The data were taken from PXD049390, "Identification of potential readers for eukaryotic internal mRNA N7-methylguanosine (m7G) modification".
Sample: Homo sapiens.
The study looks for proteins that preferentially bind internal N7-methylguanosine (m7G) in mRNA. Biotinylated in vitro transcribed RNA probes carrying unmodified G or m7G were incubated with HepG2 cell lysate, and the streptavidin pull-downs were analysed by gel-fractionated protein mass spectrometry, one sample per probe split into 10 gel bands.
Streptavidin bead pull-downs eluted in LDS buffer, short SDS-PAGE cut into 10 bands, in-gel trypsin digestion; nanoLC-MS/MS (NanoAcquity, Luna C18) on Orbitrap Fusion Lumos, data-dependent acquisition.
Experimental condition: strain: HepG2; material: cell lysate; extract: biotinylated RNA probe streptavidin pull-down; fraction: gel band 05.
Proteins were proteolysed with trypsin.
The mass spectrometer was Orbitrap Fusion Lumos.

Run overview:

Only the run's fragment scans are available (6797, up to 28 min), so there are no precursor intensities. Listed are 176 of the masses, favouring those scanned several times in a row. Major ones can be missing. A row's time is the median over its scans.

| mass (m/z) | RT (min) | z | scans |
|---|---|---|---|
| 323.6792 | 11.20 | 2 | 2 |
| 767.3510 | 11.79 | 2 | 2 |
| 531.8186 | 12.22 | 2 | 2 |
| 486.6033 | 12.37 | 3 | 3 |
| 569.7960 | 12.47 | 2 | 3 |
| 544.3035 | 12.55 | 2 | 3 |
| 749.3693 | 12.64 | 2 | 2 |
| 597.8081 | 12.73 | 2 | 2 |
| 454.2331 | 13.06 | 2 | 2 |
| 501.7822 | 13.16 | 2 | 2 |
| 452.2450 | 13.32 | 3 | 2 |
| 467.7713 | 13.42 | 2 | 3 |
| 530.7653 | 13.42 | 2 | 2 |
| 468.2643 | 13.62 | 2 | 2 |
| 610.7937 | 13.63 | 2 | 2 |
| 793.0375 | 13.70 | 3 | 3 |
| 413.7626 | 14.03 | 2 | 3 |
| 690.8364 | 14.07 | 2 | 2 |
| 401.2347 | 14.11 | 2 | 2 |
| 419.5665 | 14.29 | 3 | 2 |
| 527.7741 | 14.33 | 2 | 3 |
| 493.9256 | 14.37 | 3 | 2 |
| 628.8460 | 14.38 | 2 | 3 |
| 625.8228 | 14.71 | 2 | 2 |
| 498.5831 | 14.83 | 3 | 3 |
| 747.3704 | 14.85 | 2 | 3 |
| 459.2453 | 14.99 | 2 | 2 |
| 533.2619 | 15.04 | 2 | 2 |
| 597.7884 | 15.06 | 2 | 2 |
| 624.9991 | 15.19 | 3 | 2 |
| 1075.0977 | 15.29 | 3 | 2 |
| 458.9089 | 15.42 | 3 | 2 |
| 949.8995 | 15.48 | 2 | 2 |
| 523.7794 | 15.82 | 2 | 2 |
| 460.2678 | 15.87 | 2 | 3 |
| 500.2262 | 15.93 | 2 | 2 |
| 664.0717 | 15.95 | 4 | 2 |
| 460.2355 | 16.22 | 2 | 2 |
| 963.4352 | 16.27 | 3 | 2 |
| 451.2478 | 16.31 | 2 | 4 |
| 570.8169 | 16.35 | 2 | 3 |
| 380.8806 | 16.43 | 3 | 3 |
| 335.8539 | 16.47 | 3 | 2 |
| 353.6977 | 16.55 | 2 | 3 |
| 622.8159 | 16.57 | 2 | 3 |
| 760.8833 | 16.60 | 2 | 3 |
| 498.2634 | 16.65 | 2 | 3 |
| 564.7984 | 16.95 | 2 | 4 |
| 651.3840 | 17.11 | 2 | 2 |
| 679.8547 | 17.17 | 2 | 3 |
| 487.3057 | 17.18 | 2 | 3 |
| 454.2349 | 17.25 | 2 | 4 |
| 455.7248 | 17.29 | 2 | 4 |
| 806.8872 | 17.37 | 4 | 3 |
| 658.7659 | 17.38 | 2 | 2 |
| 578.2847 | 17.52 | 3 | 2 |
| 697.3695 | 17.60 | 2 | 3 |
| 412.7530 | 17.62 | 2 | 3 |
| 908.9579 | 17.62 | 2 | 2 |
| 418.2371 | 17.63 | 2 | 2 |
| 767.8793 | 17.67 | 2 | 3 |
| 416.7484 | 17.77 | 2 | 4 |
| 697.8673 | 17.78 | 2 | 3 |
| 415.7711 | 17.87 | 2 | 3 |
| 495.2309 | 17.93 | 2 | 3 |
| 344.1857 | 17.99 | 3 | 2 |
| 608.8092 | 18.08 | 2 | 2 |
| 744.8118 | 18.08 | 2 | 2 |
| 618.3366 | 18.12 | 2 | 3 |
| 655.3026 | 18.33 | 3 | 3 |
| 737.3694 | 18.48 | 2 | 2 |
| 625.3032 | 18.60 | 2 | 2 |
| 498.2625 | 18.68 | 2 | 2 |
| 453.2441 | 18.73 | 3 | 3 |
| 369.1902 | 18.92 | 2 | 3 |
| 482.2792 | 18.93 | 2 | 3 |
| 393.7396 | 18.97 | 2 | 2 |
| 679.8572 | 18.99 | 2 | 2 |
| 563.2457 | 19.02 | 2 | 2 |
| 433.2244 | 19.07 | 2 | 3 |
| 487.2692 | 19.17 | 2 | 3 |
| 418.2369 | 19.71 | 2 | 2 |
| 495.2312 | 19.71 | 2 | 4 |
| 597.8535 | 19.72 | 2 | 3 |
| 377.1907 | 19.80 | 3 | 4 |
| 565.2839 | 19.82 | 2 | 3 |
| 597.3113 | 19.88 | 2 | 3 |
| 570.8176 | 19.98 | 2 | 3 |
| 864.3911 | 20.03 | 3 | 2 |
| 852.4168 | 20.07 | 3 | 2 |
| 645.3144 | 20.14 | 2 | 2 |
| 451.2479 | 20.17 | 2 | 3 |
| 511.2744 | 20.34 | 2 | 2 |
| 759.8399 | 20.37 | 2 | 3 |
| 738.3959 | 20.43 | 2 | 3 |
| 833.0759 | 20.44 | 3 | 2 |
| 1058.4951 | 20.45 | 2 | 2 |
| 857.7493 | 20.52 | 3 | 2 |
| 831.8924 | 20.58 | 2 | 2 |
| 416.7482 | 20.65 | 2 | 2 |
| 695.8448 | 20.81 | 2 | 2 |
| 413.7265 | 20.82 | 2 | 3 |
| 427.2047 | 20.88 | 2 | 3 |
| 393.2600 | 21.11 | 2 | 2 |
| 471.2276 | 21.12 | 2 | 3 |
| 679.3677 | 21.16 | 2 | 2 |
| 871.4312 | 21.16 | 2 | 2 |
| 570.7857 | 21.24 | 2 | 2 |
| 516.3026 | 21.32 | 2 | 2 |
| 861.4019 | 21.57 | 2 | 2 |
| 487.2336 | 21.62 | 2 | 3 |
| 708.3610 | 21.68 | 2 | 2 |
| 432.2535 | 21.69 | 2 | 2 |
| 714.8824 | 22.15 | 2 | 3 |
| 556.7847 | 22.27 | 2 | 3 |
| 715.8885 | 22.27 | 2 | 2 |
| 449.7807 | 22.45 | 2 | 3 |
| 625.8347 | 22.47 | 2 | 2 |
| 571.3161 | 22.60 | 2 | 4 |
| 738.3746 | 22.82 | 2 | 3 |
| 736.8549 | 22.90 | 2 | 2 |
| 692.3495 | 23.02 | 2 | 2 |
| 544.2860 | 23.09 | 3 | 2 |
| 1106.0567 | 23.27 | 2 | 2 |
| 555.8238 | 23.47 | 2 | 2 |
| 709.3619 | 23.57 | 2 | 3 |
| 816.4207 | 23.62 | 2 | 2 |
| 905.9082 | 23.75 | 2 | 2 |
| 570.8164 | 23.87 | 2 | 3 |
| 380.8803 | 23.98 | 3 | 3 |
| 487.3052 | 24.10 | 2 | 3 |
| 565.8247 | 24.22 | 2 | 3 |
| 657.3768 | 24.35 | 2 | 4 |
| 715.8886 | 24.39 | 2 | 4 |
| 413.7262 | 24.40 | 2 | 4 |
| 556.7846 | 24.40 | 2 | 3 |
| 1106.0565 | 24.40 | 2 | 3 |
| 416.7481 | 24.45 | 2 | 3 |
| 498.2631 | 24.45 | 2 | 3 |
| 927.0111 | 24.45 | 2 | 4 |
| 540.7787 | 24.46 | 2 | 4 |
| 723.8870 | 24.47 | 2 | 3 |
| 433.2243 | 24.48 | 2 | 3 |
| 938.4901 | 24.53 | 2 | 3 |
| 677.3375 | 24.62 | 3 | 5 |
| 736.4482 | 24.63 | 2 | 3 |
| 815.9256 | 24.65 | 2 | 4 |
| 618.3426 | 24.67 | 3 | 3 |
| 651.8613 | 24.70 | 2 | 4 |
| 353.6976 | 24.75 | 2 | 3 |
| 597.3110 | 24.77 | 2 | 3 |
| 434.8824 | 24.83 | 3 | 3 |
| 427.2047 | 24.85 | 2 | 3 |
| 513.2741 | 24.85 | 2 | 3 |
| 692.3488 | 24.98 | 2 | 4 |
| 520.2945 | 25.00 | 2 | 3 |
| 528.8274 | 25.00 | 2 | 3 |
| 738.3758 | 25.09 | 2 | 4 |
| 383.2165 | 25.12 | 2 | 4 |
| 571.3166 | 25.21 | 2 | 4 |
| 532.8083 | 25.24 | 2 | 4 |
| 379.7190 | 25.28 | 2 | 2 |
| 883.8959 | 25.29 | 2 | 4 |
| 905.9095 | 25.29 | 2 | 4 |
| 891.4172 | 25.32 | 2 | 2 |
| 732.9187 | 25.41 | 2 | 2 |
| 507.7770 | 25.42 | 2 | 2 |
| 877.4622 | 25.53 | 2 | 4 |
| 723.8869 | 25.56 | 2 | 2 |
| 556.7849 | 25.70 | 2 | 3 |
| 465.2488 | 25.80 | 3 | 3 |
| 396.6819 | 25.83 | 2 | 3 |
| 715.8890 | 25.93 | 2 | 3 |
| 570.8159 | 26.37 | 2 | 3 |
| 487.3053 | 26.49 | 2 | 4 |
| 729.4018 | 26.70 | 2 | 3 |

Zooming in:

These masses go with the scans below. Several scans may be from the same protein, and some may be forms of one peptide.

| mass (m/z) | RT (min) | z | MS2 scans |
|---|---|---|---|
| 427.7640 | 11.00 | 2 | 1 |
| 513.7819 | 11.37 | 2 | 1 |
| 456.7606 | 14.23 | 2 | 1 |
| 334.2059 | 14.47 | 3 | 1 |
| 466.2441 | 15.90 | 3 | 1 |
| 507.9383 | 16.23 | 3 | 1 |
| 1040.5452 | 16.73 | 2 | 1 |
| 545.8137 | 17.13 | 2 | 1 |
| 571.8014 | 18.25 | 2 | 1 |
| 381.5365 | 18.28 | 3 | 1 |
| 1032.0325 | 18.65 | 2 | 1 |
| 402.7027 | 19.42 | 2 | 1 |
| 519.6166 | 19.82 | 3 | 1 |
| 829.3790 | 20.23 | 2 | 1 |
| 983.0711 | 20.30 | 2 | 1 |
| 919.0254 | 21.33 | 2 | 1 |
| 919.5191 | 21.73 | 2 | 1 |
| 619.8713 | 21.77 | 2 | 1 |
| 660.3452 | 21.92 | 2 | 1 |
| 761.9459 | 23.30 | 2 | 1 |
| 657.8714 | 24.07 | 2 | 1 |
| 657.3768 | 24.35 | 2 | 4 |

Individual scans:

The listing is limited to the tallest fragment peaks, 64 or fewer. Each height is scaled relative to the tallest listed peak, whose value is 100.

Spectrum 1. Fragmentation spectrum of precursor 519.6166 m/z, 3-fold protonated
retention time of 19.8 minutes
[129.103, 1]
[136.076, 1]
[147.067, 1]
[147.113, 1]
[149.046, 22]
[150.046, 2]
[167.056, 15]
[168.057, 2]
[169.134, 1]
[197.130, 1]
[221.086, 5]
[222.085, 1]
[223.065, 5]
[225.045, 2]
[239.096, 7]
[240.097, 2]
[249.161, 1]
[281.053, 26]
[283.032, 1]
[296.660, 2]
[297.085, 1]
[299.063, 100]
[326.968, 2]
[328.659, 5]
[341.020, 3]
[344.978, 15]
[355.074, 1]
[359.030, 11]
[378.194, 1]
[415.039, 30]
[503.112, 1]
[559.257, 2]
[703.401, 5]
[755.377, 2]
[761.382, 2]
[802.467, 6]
First choice: M[Oxidation]KGPEPVVSQIIDK (confidence 0.90)
From: Glypican-3 (GPC3, P51654)
Marked peaks:
* 802.467 = y7
* 703.401 = y6
* 328.659 = b6(2+)
* 755.377 = b7
* 559.257 = b5
* 378.194 = b7(2+)
* 147.113 = y1
* 129.103 = y1-H2O

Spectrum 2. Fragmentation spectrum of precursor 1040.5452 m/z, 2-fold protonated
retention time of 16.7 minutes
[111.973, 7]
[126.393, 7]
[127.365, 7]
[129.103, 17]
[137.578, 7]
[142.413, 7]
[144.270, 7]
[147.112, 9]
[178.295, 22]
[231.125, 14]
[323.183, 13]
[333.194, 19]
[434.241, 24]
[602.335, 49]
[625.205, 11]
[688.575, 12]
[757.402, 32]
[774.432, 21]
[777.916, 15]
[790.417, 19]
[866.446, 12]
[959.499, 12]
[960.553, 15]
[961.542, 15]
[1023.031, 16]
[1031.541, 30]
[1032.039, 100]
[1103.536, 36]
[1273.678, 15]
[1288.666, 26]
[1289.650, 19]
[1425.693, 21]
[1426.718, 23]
First choice: QGLLDKHGKPTDSTPATWK (confidence 0.90)
From: H/ACA ribonucleoprotein complex subunit DKC1 (DKC1, O60832)
Marked peaks:
* 1032.039 = prec-NH3(2+)
* 602.335 = y5
* 1103.536 = y10
* 1031.541 = prec-H2O(2+)
* 1288.666 = y12
* 434.241 = y3
* 774.432 = b7-H2O
* 1425.693 = y13
* 333.194 = y2
* 790.417 = y7
* 129.103 = y1-H2O
* 1273.678 = b12-NH3
* 323.183 = internal-KHG
* 147.112 = y1

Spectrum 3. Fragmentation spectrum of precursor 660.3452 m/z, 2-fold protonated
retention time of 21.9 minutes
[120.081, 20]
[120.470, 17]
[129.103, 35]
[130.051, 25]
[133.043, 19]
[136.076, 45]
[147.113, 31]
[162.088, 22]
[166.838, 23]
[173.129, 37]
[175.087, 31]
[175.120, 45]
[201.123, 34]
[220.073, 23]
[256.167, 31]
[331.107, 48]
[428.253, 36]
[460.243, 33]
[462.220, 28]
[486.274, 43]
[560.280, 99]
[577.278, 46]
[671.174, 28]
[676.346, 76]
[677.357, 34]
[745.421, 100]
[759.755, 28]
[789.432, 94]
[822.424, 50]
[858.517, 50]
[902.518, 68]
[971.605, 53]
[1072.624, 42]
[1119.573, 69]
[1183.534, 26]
First choice: VTGC[Carbamidomethyl]LIVC[Carbamidomethyl]IER (confidence 0.99)
From: H/ACA ribonucleoprotein complex subunit DKC1 (DKC1, O60832)
Marked peaks:
* 560.280 = y9(2+)
* 789.432 = y6
* 676.346 = y5
* 1119.573 = y9
* 902.518 = y7
* 577.278 = y4
* 175.120 = y1
* 486.274 = internal-C[Carbamidomethyl]LIV
* 173.129 = a2
* 201.123 = b2
* 133.043 = immonium C(cam)

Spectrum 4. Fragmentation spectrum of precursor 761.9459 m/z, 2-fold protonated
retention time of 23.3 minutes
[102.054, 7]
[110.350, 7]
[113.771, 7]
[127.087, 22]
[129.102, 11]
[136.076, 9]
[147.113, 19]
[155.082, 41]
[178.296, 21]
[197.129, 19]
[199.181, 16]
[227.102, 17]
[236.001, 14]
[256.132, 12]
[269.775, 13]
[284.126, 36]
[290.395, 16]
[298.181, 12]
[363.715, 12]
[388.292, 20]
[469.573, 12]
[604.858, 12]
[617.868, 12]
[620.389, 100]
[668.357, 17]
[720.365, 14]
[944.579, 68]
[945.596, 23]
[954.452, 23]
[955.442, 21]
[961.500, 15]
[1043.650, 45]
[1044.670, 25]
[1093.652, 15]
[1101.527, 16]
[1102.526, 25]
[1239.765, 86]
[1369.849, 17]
First choice: GPEPVVSQIIDKLK (confidence 0.90)
From: Glypican-3 (GPC3, P51654)
Marked peaks:
* 620.389 = y11(2+)
* 1239.765 = y11
* 944.579 = y8
* 1043.650 = y9
* 155.082 = b2
* 284.126 = b3
* 127.087 = a2
* 388.292 = y3
* 147.113 = y1
* 197.129 = internal-PV
* 227.102 = internal-PE
* 256.132 = a3
* 129.102 = y1-H2O
* 102.054 = immonium E

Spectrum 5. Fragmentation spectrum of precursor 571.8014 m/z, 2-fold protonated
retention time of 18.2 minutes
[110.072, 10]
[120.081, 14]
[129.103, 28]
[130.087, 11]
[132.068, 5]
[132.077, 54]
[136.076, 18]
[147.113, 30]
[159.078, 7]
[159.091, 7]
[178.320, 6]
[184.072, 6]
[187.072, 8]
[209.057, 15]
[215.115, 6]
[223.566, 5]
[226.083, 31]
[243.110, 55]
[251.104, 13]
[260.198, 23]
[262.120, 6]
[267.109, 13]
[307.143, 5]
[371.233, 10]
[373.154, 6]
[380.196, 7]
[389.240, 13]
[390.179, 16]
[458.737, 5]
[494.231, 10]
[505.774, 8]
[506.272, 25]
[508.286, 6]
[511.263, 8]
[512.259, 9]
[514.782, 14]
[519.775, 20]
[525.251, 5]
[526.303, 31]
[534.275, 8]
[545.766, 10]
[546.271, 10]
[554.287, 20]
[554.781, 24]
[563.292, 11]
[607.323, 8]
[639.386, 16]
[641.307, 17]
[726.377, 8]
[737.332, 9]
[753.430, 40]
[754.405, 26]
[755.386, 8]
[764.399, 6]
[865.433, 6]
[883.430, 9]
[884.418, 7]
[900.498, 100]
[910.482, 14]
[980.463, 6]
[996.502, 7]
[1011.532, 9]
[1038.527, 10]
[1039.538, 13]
First choice: NQFNLHELK (confidence 0.99)
From: Glypican-3 (GPC3, P51654)
Marked peaks:
* 900.498 = y7
* 243.110 = b2
* 753.430 = y6
* 526.303 = y4
* 226.083 = b2-NH3
* 147.113 = y1
* 129.103 = y1-H2O
* 506.272 = y8-NH3(2+)
* 260.198 = y2
* 639.386 = y5
* 390.179 = b3
* 120.081 = immonium F
* 514.782 = y8(2+)
* 389.240 = y3
* 267.109 = internal-HE
* 563.292 = prec-NH3(2+)
* 130.087 = y1-NH3
* 371.233 = y3-H2O
* 110.072 = immonium H
* 1011.532 = y8-NH3
* 505.774 = y8-H2O(2+)
* 996.502 = b8
* 380.196 = internal-LHE
* 215.115 = a2
* 373.154 = b3-NH3
* 262.120 = internal-FN
* 508.286 = y4-H2O

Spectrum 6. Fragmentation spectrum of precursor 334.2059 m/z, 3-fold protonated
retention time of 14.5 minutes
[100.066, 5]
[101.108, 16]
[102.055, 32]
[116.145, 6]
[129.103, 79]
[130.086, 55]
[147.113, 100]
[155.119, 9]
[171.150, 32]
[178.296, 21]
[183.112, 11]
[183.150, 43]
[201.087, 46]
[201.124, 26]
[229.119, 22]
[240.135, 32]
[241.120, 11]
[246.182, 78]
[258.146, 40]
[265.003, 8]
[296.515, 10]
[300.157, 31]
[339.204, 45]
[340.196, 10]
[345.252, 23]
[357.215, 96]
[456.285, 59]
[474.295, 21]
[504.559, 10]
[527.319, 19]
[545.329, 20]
First choice: KEVVAEVVK (confidence 0.99)
From: H/ACA ribonucleoprotein complex subunit DKC1 (DKC1, O60832)
Marked peaks:
* 147.113 = y1
* 357.215 = b3
* 129.103 = y1-H2O
* 246.182 = y2
* 456.285 = b4
* 130.086 = y1-NH3
* 201.087 = internal-AE
* 339.204 = b3-H2O
* 258.146 = b2
* 102.055 = immonium E
* 240.135 = b2-H2O
* 300.157 = internal-VAE
* 201.124 = internal-EV-CO
* 345.252 = y3
* 229.119 = internal-EV
* 474.295 = y4
* 545.329 = y5
* 527.319 = b5
* 101.108 = a1
* 241.120 = b2-NH3

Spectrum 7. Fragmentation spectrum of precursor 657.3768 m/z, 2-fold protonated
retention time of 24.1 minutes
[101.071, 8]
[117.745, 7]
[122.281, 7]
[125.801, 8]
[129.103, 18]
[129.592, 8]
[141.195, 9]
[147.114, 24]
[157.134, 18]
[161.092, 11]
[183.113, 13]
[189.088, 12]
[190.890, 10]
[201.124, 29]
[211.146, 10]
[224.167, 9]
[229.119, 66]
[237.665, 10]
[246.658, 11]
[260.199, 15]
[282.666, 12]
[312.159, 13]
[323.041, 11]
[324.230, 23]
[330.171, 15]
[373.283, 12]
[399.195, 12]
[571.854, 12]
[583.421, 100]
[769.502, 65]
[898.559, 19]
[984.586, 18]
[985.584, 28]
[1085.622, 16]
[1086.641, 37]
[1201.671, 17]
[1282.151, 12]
First choice: LDTSQWPLLLK (confidence 0.99)
From: H/ACA ribonucleoprotein complex subunit DKC1 (DKC1, O60832)
Marked peaks:
* 583.421 = y5
* 229.119 = b2
* 769.502 = y6
* 201.124 = a2
* 147.114 = y1
* 324.230 = internal-PLL
* 984.586 = y8
* 129.103 = y1-H2O
* 260.199 = y2
* 330.171 = b3
* 312.159 = b3-H2O
* 373.283 = y3
* 189.088 = internal-TS
* 161.092 = internal-TS-CO
* 211.146 = internal-PL
* 101.071 = immonium Q

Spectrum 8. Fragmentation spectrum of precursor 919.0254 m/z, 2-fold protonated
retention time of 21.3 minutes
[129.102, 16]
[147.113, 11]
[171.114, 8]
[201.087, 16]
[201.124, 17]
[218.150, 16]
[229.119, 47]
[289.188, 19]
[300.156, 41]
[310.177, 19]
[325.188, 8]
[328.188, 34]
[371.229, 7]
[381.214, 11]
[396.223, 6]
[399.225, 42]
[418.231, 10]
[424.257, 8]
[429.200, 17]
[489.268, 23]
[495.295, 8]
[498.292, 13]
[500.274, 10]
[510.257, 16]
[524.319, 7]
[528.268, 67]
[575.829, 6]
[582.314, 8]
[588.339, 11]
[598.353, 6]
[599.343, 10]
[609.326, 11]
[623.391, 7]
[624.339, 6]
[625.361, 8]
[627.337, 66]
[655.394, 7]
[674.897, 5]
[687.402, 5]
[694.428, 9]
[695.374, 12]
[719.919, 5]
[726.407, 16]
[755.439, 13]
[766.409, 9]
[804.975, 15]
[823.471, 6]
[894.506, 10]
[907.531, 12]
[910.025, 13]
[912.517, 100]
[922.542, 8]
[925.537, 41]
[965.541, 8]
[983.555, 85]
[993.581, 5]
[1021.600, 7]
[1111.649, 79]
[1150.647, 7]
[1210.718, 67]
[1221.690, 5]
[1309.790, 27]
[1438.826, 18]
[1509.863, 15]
First choice: EVVAEVVKAPQVVAEAAK (confidence 0.99)
From: H/ACA ribonucleoprotein complex subunit DKC1 (DKC1, O60832)
Marked peaks:
* 912.517 = y9
* 983.555 = y10
* 1111.649 = y11
* 528.268 = b5
* 1210.718 = y12
* 627.337 = b6
* 229.119 = b2
* 399.225 = b4
* 925.537 = b9
* 300.156 = internal-VAE
* 328.188 = b3
* 1309.790 = y13
* 489.268 = y5
* 289.188 = y3
* 310.177 = b3-H2O
* 1438.826 = y14
* 201.124 = a2
* 726.407 = b7
* 129.102 = y1-H2O
* 510.257 = b5-H2O
* 218.150 = y2
* 201.087 = internal-AE
* 1509.863 = y15
* 804.975 = y16(2+)
* 910.025 = prec-H2O(2+)
* 755.439 = y15(2+)
* 907.531 = b9-H2O
* 147.113 = y1
* 609.326 = b6-H2O
* 381.214 = b4-H2O
* 588.339 = y6
* 500.274 = a5
* 599.343 = a6
* 894.506 = y9-H2O
* 418.231 = y4
* 495.295 = internal-PQVVA
* 965.541 = y10-H2O
* 171.114 = internal-VA
* 625.361 = b12(2+)
* 325.188 = internal-PQV
* 424.257 = internal-PQVV
* 371.229 = a4
* 655.394 = y13(2+)
* 1150.647 = b11
* 624.339 = internal-PQVVAE
* 396.223 = internal-APQV
* 575.829 = b11(2+)
* 719.919 = y14(2+)
* 687.402 = y7
* 674.897 = b13(2+)

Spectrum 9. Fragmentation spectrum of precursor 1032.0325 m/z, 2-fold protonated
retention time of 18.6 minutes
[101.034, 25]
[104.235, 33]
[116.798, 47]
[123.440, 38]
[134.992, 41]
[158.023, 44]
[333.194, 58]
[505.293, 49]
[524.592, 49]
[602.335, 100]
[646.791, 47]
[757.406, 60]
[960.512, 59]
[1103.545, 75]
Against scan 2, the neutral mass is about 17.03 Da lighter. Recurring here: scan 2's y2, y5 and y10.
First choice: [Gln->pyro-Glu]-QGLLDKHGKPTDSTPATWK (confidence 0.60)
From: H/ACA ribonucleoprotein complex subunit DKC1 (DKC1, O60832), if the peptide is right
Marked peaks:
* 602.335 = y5
* 1103.545 = y10
* 757.406 = b7-H2O
* 960.512 = b9
* 333.194 = y2

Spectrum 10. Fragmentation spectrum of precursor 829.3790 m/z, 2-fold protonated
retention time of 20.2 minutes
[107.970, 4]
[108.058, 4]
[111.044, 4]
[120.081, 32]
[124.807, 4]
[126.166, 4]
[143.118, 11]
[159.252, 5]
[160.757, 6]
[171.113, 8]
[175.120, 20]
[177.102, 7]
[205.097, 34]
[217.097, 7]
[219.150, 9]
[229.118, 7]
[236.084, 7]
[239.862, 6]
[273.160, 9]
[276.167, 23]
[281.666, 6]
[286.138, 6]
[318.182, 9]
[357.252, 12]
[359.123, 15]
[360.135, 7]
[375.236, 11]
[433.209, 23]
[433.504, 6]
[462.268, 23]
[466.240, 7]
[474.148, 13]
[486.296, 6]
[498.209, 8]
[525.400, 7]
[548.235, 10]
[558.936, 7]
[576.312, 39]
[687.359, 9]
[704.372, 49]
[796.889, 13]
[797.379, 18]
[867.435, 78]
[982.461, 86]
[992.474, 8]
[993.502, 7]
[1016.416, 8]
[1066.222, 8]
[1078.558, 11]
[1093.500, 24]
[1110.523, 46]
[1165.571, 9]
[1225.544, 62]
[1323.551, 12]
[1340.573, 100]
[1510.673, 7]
First choice: FGIDDQDYQNSVTR (confidence 0.99)
From: Phosphatidylinositol 5-phosphate 4-kinase type-2 beta (PIP4K2B, P78356)
Marked peaks:
* 1340.573 = y11
* 982.461 = y8
* 867.435 = y7
* 1225.544 = y10
* 704.372 = y6
* 1110.523 = y9
* 576.312 = y5
* 205.097 = b2
* 120.081 = immonium F
* 1093.500 = y9-NH3
* 276.167 = y2
* 433.209 = b4
* 462.268 = y4
* 175.120 = y1
* 359.123 = internal-DDQ
* 474.148 = internal-DDQD
* 1323.551 = y11-NH3
* 143.118 = internal-GI-CO
* 375.236 = y3
* 548.235 = b5
* 318.182 = b3
* 171.113 = internal-GI
* 1510.673 = y13
* 229.118 = internal-ID
* 177.102 = a2
* 286.138 = internal-GID

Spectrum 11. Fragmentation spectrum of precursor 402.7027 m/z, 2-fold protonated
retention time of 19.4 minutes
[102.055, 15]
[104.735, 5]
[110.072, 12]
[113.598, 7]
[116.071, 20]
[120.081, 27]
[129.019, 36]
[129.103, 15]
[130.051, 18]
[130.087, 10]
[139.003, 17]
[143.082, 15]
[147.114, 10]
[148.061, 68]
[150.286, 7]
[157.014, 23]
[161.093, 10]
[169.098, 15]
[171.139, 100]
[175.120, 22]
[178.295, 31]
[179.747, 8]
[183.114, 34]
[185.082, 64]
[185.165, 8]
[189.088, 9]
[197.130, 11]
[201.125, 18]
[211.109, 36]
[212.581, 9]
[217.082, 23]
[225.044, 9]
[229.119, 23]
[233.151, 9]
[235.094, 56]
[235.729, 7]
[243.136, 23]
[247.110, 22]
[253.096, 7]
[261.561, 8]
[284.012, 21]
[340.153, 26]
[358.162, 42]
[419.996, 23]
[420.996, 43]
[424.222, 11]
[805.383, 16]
First choice: EVELVSE (confidence 0.85)
From: H/ACA ribonucleoprotein complex subunit DKC1 (DKC1, O60832)
Marked peaks:
* 148.061 = y1
* 235.094 = y2
* 358.162 = b3
* 211.109 = b2-H2O
* 340.153 = b3-H2O
* 229.119 = b2
* 217.082 = y2-H2O
* 130.051 = y1-H2O
* 201.125 = a2
* 102.055 = a1

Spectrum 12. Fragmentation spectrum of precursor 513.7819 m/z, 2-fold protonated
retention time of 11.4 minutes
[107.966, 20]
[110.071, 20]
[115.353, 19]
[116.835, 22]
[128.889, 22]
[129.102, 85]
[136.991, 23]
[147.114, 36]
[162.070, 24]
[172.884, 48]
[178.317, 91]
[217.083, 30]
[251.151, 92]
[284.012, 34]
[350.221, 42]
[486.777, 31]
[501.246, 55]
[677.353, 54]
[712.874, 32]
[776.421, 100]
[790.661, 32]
First choice: LHVGEESKK (confidence 0.75)
From: Phosphatidylinositol 5-phosphate 4-kinase type-2 beta (PIP4K2B, P78356), if the peptide is right
Marked peaks:
* 776.421 = y7
* 251.151 = b2
* 129.102 = y1-H2O
* 677.353 = y6
* 350.221 = b3
* 147.114 = y1
* 110.071 = immonium H

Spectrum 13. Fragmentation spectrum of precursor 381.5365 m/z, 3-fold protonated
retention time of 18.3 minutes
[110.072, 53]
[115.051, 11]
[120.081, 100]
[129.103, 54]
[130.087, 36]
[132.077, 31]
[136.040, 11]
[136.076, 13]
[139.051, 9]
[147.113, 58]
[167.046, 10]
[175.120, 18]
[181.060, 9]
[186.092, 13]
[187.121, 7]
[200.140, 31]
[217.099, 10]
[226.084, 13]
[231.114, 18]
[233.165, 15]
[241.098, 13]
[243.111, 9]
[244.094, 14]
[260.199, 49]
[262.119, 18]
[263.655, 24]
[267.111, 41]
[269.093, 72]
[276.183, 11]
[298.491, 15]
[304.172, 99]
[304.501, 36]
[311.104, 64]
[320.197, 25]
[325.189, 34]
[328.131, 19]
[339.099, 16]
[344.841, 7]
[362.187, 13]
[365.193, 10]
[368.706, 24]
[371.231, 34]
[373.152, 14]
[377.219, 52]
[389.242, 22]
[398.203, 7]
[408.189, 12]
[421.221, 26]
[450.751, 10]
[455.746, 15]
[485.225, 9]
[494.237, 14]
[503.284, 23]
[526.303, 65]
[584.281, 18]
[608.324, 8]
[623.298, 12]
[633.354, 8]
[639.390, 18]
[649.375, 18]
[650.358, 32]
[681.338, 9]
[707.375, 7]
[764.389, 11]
The same neutral mass as scan 5, in a different charge state and at about the same time. Recurring here: scan 5's b2, y1, y2, y3, y4 and y5.
First choice: NQFNLHELK (confidence 0.99)
From: Glypican-3 (GPC3, P51654)
Marked peaks:
* 120.081 = immonium F
* 526.303 = y4
* 147.113 = y1
* 129.103 = y1-H2O
* 110.072 = immonium H
* 377.219 = y6(2+)
* 260.199 = y2
* 130.087 = y1-NH3
* 371.231 = y3-H2O
* 320.197 = y5(2+)
* 263.655 = y4(2+)
* 368.706 = y6-NH3(2+)
* 389.242 = y3
* 639.390 = y5
* 494.237 = internal-NLHE
* 373.152 = b3-NH3
* 362.187 = a3
* 226.084 = b2-NH3
* 450.751 = y7(2+)
* 365.193 = internal-NLH
* 243.111 = b2

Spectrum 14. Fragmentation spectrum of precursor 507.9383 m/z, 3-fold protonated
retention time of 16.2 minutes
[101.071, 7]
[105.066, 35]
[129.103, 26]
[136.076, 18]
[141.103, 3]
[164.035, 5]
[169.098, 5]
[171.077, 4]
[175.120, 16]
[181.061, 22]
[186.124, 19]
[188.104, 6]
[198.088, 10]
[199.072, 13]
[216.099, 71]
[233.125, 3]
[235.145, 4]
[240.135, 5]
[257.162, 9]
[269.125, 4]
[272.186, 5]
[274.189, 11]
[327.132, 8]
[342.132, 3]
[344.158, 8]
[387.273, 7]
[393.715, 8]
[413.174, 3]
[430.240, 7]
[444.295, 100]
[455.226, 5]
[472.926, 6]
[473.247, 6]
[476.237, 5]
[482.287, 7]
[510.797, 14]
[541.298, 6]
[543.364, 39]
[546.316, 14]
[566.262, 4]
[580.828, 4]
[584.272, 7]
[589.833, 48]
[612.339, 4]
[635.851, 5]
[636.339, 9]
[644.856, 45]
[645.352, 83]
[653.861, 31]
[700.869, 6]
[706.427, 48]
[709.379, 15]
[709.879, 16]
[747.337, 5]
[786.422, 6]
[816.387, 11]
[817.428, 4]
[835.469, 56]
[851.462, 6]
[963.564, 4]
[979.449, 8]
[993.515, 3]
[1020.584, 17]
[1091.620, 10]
First choice: SQQSAGKEYVGIVR (confidence 0.99)
From: H/ACA ribonucleoprotein complex subunit DKC1 (DKC1, O60832)
Marked peaks:
* 444.295 = y4
* 645.352 = y12-NH3(2+)
* 216.099 = b2
* 835.469 = y7
* 589.833 = y11(2+)
* 706.427 = y6
* 644.856 = y12-H2O(2+)
* 543.364 = y5
* 653.861 = y12(2+)
* 186.124 = internal-GK
* 136.076 = immonium Y
* 1020.584 = y9
* 175.120 = y1
* 709.879 = y13-NH3(2+) iso1
* 709.379 = y13-NH3(2+)
* 510.797 = y9(2+)
* 546.316 = y10(2+)
* 199.072 = b2-NH3
* 274.189 = y2
* 816.387 = b8
* 198.088 = b2-H2O
* 1091.620 = y10
* 257.162 = y2-NH3
* 344.158 = b3
* 327.132 = b3-NH3
* 979.449 = b9
* 101.071 = immonium Q
* 387.273 = y3
* 482.287 = y8(2+)
* 188.104 = a2
* 272.186 = y5(2+)
* 963.564 = y8
* 580.828 = y11-H2O(2+)

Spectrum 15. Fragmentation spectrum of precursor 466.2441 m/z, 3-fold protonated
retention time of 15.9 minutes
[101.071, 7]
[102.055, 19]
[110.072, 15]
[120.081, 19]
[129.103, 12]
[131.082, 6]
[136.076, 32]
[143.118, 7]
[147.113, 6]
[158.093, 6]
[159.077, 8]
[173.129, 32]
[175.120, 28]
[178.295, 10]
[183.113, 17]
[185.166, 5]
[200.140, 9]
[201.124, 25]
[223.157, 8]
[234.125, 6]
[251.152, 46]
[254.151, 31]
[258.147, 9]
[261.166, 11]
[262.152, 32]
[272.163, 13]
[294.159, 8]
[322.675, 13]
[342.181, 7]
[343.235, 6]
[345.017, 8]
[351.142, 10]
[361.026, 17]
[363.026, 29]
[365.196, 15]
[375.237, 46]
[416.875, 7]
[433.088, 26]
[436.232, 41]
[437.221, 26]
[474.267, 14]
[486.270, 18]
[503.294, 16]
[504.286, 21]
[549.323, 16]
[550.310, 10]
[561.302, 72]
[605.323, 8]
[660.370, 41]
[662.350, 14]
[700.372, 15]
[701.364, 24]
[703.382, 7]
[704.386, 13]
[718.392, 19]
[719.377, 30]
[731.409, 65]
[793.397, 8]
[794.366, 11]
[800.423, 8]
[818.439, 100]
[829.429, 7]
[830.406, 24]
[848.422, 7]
First choice: LHNAIEGGTQ[Deamidated]LSR (confidence 0.90)
From: H/ACA ribonucleoprotein complex subunit DKC1 (DKC1, O60832)
Marked peaks:
* 375.237 = y3
* 251.152 = b2
* 436.232 = b4
* 262.152 = y2
* 719.377 = y7
* 175.120 = y1
* 701.364 = y7-H2O
* 830.406 = y8-H2O
* 504.286 = y4
* 102.055 = immonium E
* 486.270 = y4-H2O
* 549.323 = b5
* 365.196 = b3
* 110.072 = immonium H
* 662.350 = y6
* 322.675 = y6-H2O(2+)
* 223.157 = a2
* 294.159 = y5-H2O(2+)
* 605.323 = y5
* 848.422 = y8
* 158.093 = y1-NH3

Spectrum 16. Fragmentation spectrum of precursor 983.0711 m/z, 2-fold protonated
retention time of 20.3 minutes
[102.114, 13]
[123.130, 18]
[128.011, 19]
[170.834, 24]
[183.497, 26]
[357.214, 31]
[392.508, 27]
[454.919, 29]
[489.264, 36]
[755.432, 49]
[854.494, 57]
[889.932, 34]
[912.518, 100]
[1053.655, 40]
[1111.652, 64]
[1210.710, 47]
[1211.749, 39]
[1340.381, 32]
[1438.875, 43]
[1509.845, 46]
Against scan 8, this peptide measures about 128.09 Da heavier. Recurring here: scan 8's y5, y9, y11, y12 and y15. Moved by the same mass: scan 8's b2 to 357.214 (b3 here), b6 to 755.432 (b7 here), b7 to 854.494 (b8 here).
First choice: KEVVAEVVKAPQVVAEAAK (confidence 0.90)
From: H/ACA ribonucleoprotein complex subunit DKC1 (DKC1, O60832)
Marked peaks:
* 912.518 = y9
* 1111.652 = y11
* 854.494 = b8
* 755.432 = b7
* 1210.710 = y12
* 1509.845 = y15
* 489.264 = y5
* 357.214 = b3

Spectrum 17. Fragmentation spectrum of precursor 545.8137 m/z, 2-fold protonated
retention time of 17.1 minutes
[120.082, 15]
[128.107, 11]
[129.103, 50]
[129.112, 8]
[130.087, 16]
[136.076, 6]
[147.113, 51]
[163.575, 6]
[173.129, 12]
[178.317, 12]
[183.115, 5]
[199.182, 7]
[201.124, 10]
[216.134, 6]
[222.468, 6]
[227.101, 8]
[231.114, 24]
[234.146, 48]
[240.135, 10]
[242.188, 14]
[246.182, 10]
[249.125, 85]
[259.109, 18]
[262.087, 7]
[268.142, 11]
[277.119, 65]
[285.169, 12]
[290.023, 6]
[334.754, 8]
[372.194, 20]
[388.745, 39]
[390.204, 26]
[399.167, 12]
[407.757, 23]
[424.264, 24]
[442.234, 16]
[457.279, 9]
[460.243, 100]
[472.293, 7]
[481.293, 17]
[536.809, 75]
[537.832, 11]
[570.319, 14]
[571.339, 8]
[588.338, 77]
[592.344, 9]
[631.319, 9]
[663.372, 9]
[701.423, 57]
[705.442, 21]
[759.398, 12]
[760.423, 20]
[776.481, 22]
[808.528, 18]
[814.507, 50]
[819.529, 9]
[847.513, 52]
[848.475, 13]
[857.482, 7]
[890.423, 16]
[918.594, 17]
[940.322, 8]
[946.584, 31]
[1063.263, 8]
First choice: EFLIKPESK (confidence 0.90)
From: H/ACA ribonucleoprotein complex subunit DKC1 (DKC1, O60832)
Marked peaks:
* 460.243 = y4
* 249.125 = a2
* 588.338 = y5
* 536.809 = prec-H2O(2+)
* 277.119 = b2
* 701.423 = y6
* 147.113 = y1
* 129.103 = y1-H2O
* 814.507 = y7
* 234.146 = y2
* 390.204 = b3
* 407.757 = y7(2+)
* 372.194 = b3-H2O
* 259.109 = b2-H2O
* 481.293 = y8(2+)
* 442.234 = y4-H2O
* 130.087 = y1-NH3
* 120.082 = immonium F
* 242.188 = internal-IK
* 857.482 = b7
* 216.134 = y2-H2O

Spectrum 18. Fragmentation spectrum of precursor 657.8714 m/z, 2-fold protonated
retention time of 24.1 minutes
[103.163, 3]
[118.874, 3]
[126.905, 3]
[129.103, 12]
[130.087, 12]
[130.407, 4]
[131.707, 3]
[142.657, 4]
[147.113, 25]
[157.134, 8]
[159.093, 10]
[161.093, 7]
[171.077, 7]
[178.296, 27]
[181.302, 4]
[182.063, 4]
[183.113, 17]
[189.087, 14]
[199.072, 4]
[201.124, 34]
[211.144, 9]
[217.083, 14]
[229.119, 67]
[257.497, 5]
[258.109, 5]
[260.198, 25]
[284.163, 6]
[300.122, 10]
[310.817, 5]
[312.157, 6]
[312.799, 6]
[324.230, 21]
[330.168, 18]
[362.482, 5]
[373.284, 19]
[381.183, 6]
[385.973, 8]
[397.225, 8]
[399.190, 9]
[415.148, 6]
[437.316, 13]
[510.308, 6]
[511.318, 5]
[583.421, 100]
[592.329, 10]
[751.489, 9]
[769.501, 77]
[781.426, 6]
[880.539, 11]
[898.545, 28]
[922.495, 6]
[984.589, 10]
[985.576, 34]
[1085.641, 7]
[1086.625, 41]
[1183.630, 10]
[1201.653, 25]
Against scan 7, the neutral mass is about 0.99 Da heavier. Shared peaks include that scan's b2, b3, y1, y2, y3, y5 and y6. Moved by the same mass: that scan's y8 to 985.576.
First choice: LDTSQ[Deamidated]WPLLLK (confidence 0.99)
From: H/ACA ribonucleoprotein complex subunit DKC1 (DKC1, O60832)
Marked peaks:
* 583.421 = y5
* 769.501 = y6
* 229.119 = b2
* 1086.625 = y9
* 985.576 = y8
* 201.124 = a2
* 898.545 = y7
* 147.113 = y1
* 1201.653 = y10
* 260.198 = y2
* 324.230 = internal-PLL
* 373.284 = y3
* 330.168 = b3
* 189.087 = internal-TS
* 217.083 = internal-DT
* 437.316 = internal-PLLL
* 130.087 = y1-NH3
* 129.103 = y1-H2O
* 159.093 = immonium W
* 592.329 = y10-H2O(2+)
* 399.190 = b4-H2O
* 211.144 = internal-PL
* 397.225 = internal-WPL
* 171.077 = internal-TS-H2O
* 161.093 = internal-TS-CO
* 312.157 = b3-H2O
* 510.308 = internal-WPLL
* 199.072 = internal-DT-H2O

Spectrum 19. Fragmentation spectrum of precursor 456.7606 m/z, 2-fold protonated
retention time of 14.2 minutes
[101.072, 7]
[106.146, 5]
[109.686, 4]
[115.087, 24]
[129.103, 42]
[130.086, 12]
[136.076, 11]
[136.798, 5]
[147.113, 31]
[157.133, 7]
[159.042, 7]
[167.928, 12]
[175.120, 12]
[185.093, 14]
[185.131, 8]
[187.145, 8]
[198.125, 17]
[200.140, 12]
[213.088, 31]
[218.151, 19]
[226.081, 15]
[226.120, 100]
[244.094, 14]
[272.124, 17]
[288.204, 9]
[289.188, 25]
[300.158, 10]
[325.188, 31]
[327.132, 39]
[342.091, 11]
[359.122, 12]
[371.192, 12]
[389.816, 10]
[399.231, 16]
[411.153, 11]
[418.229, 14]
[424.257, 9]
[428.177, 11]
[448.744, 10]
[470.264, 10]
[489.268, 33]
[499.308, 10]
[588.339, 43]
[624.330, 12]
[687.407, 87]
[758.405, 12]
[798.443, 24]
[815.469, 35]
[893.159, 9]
Relative to scan 8, the neutral mass is about 924.53 Da lighter. Recurring here: that scan's y1, y2, y3, y4, y5, y6 and y7. Shifted by that mass: that scan's b11 to 226.120 (b2 here).
First choice: PQVVAEAAK (confidence 0.99)
From: H/ACA ribonucleoprotein complex subunit DKC1 (DKC1, O60832)
Marked peaks:
* 226.120 = b2
* 687.407 = y7
* 588.339 = y6
* 129.103 = y1-H2O
* 815.469 = y8
* 489.268 = y5
* 325.188 = b3
* 147.113 = y1
* 289.188 = y3
* 798.443 = y8-NH3
* 218.151 = y2
* 272.124 = internal-AEA
* 198.125 = a2
* 399.231 = y8-H2O(2+)
* 418.229 = y4
* 371.192 = internal-VAEA
* 200.140 = y2-H2O
* 130.086 = y1-NH3
* 300.158 = internal-VAE
* 424.257 = b4
* 101.072 = immonium Q

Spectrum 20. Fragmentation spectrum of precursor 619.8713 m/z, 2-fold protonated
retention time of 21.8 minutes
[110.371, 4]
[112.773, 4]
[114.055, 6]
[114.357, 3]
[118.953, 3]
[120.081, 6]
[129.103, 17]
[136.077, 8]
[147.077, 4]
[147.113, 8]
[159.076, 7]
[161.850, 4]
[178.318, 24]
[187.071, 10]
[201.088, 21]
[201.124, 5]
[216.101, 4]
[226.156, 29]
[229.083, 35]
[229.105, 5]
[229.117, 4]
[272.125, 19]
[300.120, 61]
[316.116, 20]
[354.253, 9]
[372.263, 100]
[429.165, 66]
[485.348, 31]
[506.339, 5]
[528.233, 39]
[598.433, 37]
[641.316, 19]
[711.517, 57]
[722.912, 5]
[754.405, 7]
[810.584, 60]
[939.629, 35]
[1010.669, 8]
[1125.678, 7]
First choice: [Acetyl]-ADAEVIILPKK (confidence 0.99)
From: H/ACA ribonucleoprotein complex subunit DKC1 (DKC1, O60832)
Marked peaks:
* 372.263 = y3
* 429.165 = b4
* 300.120 = b3
* 810.584 = y7
* 711.517 = y6
* 528.233 = b5
* 598.433 = y5
* 939.629 = y8
* 229.083 = b2
* 485.348 = y4
* 226.156 = internal-PK
* 201.088 = a2
* 316.116 = internal-DAE
* 641.316 = b6
* 272.125 = a3
* 129.103 = y1-H2O
* 187.071 = internal-DA
* 354.253 = y3-H2O
* 147.113 = y1
* 1010.669 = y9
* 754.405 = b7
* 159.076 = internal-DA-CO
* 114.055 = b1

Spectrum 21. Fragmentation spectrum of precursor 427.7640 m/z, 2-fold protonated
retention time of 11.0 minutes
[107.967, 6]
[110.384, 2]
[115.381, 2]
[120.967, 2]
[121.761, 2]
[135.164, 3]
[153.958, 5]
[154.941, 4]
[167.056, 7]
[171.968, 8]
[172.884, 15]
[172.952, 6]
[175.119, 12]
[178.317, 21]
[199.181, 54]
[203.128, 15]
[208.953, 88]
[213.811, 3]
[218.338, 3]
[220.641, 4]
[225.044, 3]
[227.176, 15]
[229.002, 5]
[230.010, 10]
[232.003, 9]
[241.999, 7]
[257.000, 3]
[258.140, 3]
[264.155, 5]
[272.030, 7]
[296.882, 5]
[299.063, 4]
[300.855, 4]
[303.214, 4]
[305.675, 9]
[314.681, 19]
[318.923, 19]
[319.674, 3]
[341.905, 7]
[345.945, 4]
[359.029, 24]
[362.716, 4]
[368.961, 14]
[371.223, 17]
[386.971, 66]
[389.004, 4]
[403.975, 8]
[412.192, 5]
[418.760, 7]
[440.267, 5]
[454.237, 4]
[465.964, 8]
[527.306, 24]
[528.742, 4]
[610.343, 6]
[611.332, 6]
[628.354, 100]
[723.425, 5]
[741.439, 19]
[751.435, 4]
First choice: LLTSHKR (confidence 0.99)
From: H/ACA ribonucleoprotein complex subunit DKC1 (DKC1, O60832)
Marked peaks:
* 628.354 = y5
* 199.181 = a2
* 527.306 = y4
* 741.439 = y6
* 314.681 = y5(2+)
* 371.223 = y6(2+)
* 227.176 = b2
* 175.119 = y1
* 305.675 = y5-H2O(2+)
* 418.760 = prec-H2O(2+)
* 611.332 = y5-NH3
* 610.343 = y5-H2O
* 723.425 = y6-H2O
* 264.155 = y4(2+)
* 303.214 = y2

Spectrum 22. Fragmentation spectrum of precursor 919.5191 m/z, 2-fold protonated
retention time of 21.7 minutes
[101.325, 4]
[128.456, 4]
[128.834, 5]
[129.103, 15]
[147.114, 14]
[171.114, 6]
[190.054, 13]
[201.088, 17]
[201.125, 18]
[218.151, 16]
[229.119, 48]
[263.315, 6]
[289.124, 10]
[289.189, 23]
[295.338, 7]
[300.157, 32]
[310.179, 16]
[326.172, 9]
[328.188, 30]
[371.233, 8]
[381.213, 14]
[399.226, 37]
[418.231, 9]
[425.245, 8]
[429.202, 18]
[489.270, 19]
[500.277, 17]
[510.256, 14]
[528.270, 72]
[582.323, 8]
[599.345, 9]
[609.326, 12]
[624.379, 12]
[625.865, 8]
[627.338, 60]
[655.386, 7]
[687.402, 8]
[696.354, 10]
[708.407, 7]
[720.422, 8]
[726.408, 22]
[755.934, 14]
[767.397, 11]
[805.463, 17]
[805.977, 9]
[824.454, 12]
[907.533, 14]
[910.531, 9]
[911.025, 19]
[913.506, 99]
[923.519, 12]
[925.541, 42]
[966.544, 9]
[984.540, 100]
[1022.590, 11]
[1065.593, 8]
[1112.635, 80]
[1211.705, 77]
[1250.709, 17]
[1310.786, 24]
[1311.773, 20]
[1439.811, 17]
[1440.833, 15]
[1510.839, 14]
Compared with scan 8, this peptide measures about 0.99 Da heavier. Shared peaks include that scan's b7, b9, y1, y2, y3, y4, y5 and y7. Shifted by that mass: scan 8's y9 to 913.506, y10 to 984.540, y11 to 1112.635, y12 to 1211.705, y13 to 1310.786.
First choice: EVVAEVVKAPQ[Deamidated]VVAEAAK (confidence 0.98)
From: H/ACA ribonucleoprotein complex subunit DKC1 (DKC1, O60832)
Marked peaks:
* 984.540 = y10
* 913.506 = y9
* 1112.635 = y11
* 1211.705 = y12
* 528.270 = b5
* 627.338 = b6
* 229.119 = b2
* 925.541 = b9
* 399.226 = b4
* 300.157 = internal-VAE
* 328.188 = b3
* 1310.786 = y13
* 289.189 = y3
* 726.408 = b7
* 489.270 = y5
* 201.125 = a2
* 1250.709 = b12
* 201.088 = internal-AE
* 500.277 = a5
* 1439.811 = y14
* 805.463 = y16(2+)
* 218.151 = y2
* 310.179 = b3-H2O
* 129.103 = y1-H2O
* 381.213 = b4-H2O
* 755.934 = y15(2+)
* 907.533 = b9-H2O
* 147.114 = y1
* 510.256 = b5-H2O
* 609.326 = b6-H2O
* 1022.590 = b10
* 599.345 = a6
* 326.172 = internal-PQ[Deamidated]V
* 418.231 = y4
* 687.402 = y7
* 371.233 = a4
* 425.245 = internal-PQ[Deamidated]VV
* 171.114 = internal-VA

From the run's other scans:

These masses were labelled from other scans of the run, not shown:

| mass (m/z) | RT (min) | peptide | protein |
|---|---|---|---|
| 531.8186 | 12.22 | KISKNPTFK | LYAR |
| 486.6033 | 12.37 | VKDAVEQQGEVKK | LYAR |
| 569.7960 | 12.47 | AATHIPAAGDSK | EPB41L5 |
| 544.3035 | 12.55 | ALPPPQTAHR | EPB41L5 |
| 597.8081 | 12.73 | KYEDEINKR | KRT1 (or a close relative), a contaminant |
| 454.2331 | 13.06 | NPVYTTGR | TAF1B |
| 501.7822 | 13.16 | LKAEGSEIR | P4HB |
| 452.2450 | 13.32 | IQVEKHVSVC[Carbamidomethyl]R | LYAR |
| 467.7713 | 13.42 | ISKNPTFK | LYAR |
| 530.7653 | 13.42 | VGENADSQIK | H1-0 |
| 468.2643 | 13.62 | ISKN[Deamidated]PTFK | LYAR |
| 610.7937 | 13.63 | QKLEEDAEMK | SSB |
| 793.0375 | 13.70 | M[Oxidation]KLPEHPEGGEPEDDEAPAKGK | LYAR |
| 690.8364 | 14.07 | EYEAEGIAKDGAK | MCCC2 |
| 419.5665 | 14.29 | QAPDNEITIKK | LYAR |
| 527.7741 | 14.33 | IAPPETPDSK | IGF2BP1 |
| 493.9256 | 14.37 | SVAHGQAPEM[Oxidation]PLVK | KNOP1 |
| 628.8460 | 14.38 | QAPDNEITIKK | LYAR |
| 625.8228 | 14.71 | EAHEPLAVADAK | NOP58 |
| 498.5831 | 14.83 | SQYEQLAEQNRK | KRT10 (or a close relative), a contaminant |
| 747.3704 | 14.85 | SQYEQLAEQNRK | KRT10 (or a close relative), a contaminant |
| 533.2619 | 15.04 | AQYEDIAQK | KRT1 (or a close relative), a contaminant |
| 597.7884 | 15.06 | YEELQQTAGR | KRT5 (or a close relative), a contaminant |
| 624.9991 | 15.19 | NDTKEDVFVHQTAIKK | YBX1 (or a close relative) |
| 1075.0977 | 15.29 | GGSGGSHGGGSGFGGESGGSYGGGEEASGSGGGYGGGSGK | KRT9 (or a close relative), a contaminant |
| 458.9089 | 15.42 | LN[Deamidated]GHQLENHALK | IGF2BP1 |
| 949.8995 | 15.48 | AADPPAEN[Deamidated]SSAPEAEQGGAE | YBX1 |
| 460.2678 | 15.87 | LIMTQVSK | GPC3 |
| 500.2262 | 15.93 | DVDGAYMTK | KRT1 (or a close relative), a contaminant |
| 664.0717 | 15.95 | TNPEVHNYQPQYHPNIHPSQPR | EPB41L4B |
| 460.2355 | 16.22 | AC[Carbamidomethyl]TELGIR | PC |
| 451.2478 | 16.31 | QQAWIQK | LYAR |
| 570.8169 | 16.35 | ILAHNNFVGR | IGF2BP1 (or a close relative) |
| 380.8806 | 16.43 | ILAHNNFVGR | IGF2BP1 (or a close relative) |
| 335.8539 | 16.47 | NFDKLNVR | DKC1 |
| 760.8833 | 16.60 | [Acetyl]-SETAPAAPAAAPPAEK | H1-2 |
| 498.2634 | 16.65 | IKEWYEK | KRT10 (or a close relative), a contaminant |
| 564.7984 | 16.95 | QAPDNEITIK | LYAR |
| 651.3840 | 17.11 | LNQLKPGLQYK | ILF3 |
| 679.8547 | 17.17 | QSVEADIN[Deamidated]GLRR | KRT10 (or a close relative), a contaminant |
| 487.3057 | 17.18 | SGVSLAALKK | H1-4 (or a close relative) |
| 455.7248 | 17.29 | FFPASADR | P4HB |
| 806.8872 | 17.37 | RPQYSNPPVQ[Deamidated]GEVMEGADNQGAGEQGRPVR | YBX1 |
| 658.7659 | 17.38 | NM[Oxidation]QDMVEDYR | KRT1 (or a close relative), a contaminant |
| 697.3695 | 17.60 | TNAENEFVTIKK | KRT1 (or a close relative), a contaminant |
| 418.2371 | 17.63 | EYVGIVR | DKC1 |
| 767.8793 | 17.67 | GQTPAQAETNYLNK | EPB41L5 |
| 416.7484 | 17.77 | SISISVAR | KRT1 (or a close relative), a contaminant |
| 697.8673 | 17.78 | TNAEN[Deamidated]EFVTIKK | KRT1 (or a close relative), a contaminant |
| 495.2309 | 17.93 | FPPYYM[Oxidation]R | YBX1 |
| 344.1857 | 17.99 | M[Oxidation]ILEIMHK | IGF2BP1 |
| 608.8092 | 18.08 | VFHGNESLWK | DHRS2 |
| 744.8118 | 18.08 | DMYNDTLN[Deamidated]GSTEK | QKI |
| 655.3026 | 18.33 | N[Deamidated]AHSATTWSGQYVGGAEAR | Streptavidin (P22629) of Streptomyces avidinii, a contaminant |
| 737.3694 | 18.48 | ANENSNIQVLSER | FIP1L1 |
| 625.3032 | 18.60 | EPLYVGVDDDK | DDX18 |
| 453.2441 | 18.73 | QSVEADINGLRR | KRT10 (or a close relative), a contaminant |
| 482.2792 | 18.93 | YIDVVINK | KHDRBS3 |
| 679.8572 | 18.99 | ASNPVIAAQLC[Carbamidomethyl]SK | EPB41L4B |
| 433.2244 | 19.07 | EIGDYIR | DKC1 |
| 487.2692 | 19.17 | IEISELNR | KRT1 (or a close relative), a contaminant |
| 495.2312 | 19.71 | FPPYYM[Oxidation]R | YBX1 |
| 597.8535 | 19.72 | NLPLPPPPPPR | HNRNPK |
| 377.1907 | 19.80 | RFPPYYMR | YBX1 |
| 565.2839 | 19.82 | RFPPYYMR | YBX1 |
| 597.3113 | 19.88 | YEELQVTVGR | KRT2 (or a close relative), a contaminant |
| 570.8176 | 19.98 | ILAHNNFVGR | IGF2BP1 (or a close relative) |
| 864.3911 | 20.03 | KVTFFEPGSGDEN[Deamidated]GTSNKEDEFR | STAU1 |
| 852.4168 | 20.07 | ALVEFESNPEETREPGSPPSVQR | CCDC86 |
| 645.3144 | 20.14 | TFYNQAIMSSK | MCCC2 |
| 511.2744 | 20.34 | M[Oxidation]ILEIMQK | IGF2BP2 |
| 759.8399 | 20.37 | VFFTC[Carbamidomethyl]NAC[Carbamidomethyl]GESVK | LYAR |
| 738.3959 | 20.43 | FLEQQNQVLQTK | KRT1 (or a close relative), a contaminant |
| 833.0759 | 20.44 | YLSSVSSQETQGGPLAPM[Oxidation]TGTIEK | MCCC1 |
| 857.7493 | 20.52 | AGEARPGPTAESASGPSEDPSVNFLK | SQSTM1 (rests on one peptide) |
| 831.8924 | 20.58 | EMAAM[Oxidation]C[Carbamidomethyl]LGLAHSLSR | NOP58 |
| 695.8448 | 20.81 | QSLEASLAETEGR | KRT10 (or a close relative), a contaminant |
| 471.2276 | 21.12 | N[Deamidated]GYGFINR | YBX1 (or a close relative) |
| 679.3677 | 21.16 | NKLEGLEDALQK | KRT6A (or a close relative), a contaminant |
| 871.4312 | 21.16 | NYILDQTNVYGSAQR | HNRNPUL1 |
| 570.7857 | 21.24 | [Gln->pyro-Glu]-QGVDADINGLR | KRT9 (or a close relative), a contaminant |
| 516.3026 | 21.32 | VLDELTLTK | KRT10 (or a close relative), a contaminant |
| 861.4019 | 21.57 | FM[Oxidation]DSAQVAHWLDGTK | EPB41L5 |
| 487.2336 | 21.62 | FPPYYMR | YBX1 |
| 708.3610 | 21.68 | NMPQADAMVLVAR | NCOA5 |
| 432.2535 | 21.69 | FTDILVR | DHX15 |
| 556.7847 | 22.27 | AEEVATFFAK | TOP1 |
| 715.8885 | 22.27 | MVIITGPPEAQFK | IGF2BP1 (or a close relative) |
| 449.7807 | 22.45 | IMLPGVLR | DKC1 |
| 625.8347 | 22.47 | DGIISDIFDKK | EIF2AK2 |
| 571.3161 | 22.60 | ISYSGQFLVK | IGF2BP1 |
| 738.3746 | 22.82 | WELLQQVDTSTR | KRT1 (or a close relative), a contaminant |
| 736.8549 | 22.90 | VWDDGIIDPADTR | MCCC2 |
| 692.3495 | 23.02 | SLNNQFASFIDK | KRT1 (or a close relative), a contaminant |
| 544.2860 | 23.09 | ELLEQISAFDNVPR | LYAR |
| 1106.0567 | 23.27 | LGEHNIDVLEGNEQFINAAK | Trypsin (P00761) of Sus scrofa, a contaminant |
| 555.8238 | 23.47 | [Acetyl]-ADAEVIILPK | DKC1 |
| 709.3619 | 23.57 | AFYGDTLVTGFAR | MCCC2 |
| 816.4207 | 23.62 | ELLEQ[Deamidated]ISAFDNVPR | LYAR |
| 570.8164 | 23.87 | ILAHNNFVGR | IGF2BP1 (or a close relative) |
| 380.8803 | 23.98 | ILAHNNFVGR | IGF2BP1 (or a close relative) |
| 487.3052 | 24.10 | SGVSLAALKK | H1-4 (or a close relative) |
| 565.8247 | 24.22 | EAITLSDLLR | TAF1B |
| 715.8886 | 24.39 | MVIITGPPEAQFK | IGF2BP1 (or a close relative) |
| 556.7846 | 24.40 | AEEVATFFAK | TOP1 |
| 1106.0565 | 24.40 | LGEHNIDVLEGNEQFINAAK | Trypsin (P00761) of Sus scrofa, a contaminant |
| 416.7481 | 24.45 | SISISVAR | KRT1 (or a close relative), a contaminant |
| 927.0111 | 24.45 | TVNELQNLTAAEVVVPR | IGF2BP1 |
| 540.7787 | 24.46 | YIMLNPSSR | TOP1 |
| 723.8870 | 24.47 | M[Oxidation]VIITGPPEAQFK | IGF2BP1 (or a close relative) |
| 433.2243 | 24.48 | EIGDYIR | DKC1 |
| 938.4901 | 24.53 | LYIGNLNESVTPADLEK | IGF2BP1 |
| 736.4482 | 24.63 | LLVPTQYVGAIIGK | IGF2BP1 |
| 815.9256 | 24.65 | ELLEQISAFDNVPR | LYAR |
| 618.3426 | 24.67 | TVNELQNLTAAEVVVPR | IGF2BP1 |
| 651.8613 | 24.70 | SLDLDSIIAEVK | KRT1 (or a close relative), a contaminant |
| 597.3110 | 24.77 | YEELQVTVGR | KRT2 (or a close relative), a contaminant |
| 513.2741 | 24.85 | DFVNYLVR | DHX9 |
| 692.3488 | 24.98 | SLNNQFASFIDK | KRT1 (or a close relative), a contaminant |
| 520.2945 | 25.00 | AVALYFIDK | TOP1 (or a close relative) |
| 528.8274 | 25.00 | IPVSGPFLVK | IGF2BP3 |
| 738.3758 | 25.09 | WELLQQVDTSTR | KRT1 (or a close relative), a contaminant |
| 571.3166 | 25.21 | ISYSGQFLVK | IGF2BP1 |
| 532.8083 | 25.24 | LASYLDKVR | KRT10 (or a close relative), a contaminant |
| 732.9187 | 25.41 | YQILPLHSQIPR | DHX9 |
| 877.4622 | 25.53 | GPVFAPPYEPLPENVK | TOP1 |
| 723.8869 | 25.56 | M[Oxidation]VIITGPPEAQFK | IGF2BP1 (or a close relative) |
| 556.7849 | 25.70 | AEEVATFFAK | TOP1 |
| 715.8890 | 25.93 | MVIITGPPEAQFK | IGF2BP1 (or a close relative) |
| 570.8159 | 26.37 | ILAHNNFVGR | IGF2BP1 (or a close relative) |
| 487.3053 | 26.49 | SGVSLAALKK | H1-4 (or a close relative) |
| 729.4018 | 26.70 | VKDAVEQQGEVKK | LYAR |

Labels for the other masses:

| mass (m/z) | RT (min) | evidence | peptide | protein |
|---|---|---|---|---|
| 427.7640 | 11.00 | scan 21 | LLTSHKR | DKC1 |
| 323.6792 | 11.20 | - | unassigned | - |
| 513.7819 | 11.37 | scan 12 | LHVGEESKK (uncertain) | PIP4K2B, if the peptide is right |
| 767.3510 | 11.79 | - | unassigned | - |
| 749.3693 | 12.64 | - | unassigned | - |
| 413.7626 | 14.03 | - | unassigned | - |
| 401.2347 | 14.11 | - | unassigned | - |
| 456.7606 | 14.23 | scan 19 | PQVVAEAAK | DKC1 |
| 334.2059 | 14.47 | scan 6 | KEVVAEVVK | DKC1 |
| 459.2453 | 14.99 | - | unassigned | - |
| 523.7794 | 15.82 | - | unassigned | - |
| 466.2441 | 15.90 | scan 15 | LHNAIEGGTQ[Deamidated]LSR | DKC1 |
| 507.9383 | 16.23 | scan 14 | SQQSAGKEYVGIVR | DKC1 |
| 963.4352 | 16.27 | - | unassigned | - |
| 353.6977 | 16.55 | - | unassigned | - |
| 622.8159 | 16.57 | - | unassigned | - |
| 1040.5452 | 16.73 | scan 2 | QGLLDKHGKPTDSTPATWK | DKC1 |
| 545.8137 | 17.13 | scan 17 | EFLIKPESK | DKC1 |
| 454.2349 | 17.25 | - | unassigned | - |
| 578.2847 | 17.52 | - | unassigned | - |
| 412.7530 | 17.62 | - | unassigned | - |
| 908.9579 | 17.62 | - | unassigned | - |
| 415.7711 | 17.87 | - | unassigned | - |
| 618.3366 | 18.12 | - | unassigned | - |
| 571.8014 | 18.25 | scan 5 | NQFNLHELK | GPC3 |
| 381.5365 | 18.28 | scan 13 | NQFNLHELK | GPC3 |
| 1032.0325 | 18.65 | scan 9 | [Gln->pyro-Glu]-QGLLDKHGKPTDSTPATWK (uncertain) | DKC1, if the peptide is right |
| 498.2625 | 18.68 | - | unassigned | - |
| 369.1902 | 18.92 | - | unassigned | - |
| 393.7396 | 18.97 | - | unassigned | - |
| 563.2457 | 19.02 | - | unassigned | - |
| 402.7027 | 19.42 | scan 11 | EVELVSE | DKC1 |
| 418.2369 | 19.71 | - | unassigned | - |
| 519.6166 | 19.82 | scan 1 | M[Oxidation]KGPEPVVSQIIDK | GPC3 |
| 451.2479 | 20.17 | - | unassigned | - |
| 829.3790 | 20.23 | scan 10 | FGIDDQDYQNSVTR | PIP4K2B |
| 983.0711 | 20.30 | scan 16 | KEVVAEVVKAPQVVAEAAK | DKC1 |
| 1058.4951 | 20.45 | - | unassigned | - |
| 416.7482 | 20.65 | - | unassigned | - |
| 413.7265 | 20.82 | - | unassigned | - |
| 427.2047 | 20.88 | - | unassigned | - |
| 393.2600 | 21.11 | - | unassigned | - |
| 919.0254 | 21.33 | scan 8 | EVVAEVVKAPQVVAEAAK | DKC1 |
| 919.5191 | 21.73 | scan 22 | EVVAEVVKAPQ[Deamidated]VVAEAAK | DKC1 |
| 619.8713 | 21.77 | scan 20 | [Acetyl]-ADAEVIILPKK | DKC1 |
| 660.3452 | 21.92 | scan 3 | VTGC[Carbamidomethyl]LIVC[Carbamidomethyl]IER | DKC1 |
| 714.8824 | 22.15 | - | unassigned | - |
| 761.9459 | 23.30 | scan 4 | GPEPVVSQIIDKLK | GPC3 |
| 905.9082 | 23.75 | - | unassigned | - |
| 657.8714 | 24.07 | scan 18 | LDTSQ[Deamidated]WPLLLK | DKC1 |
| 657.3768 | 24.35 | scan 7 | LDTSQWPLLLK | DKC1 |
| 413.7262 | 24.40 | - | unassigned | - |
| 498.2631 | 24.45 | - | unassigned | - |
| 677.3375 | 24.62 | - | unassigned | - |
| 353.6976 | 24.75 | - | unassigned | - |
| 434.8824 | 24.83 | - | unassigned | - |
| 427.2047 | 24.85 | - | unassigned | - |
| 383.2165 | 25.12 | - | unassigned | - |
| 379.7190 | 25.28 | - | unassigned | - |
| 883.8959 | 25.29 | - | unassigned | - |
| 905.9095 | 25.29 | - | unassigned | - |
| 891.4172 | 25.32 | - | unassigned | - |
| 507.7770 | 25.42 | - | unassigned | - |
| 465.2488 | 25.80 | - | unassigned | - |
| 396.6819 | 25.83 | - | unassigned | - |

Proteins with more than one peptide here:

- Scans 1, 4, 5 and 13: 3 peptides of Glypican-3 (GPC3, P51654). These scans cover residues 443-467 of its 580 residues.
- Scans 2, 3, 6, 7, 8, 11, 14, 15, 16, 17, 18, 19, 20, 21 and 22: 13 peptides of H/ACA ribonucleoprotein complex subunit DKC1 (DKC1, O60832). These scans cover residues 2-12, 35-43, 47-57, 128-138, 145-171, 292-298, 395-413, 425-443 and 508-514 of its 514 residues. Scan 9 may belong here too.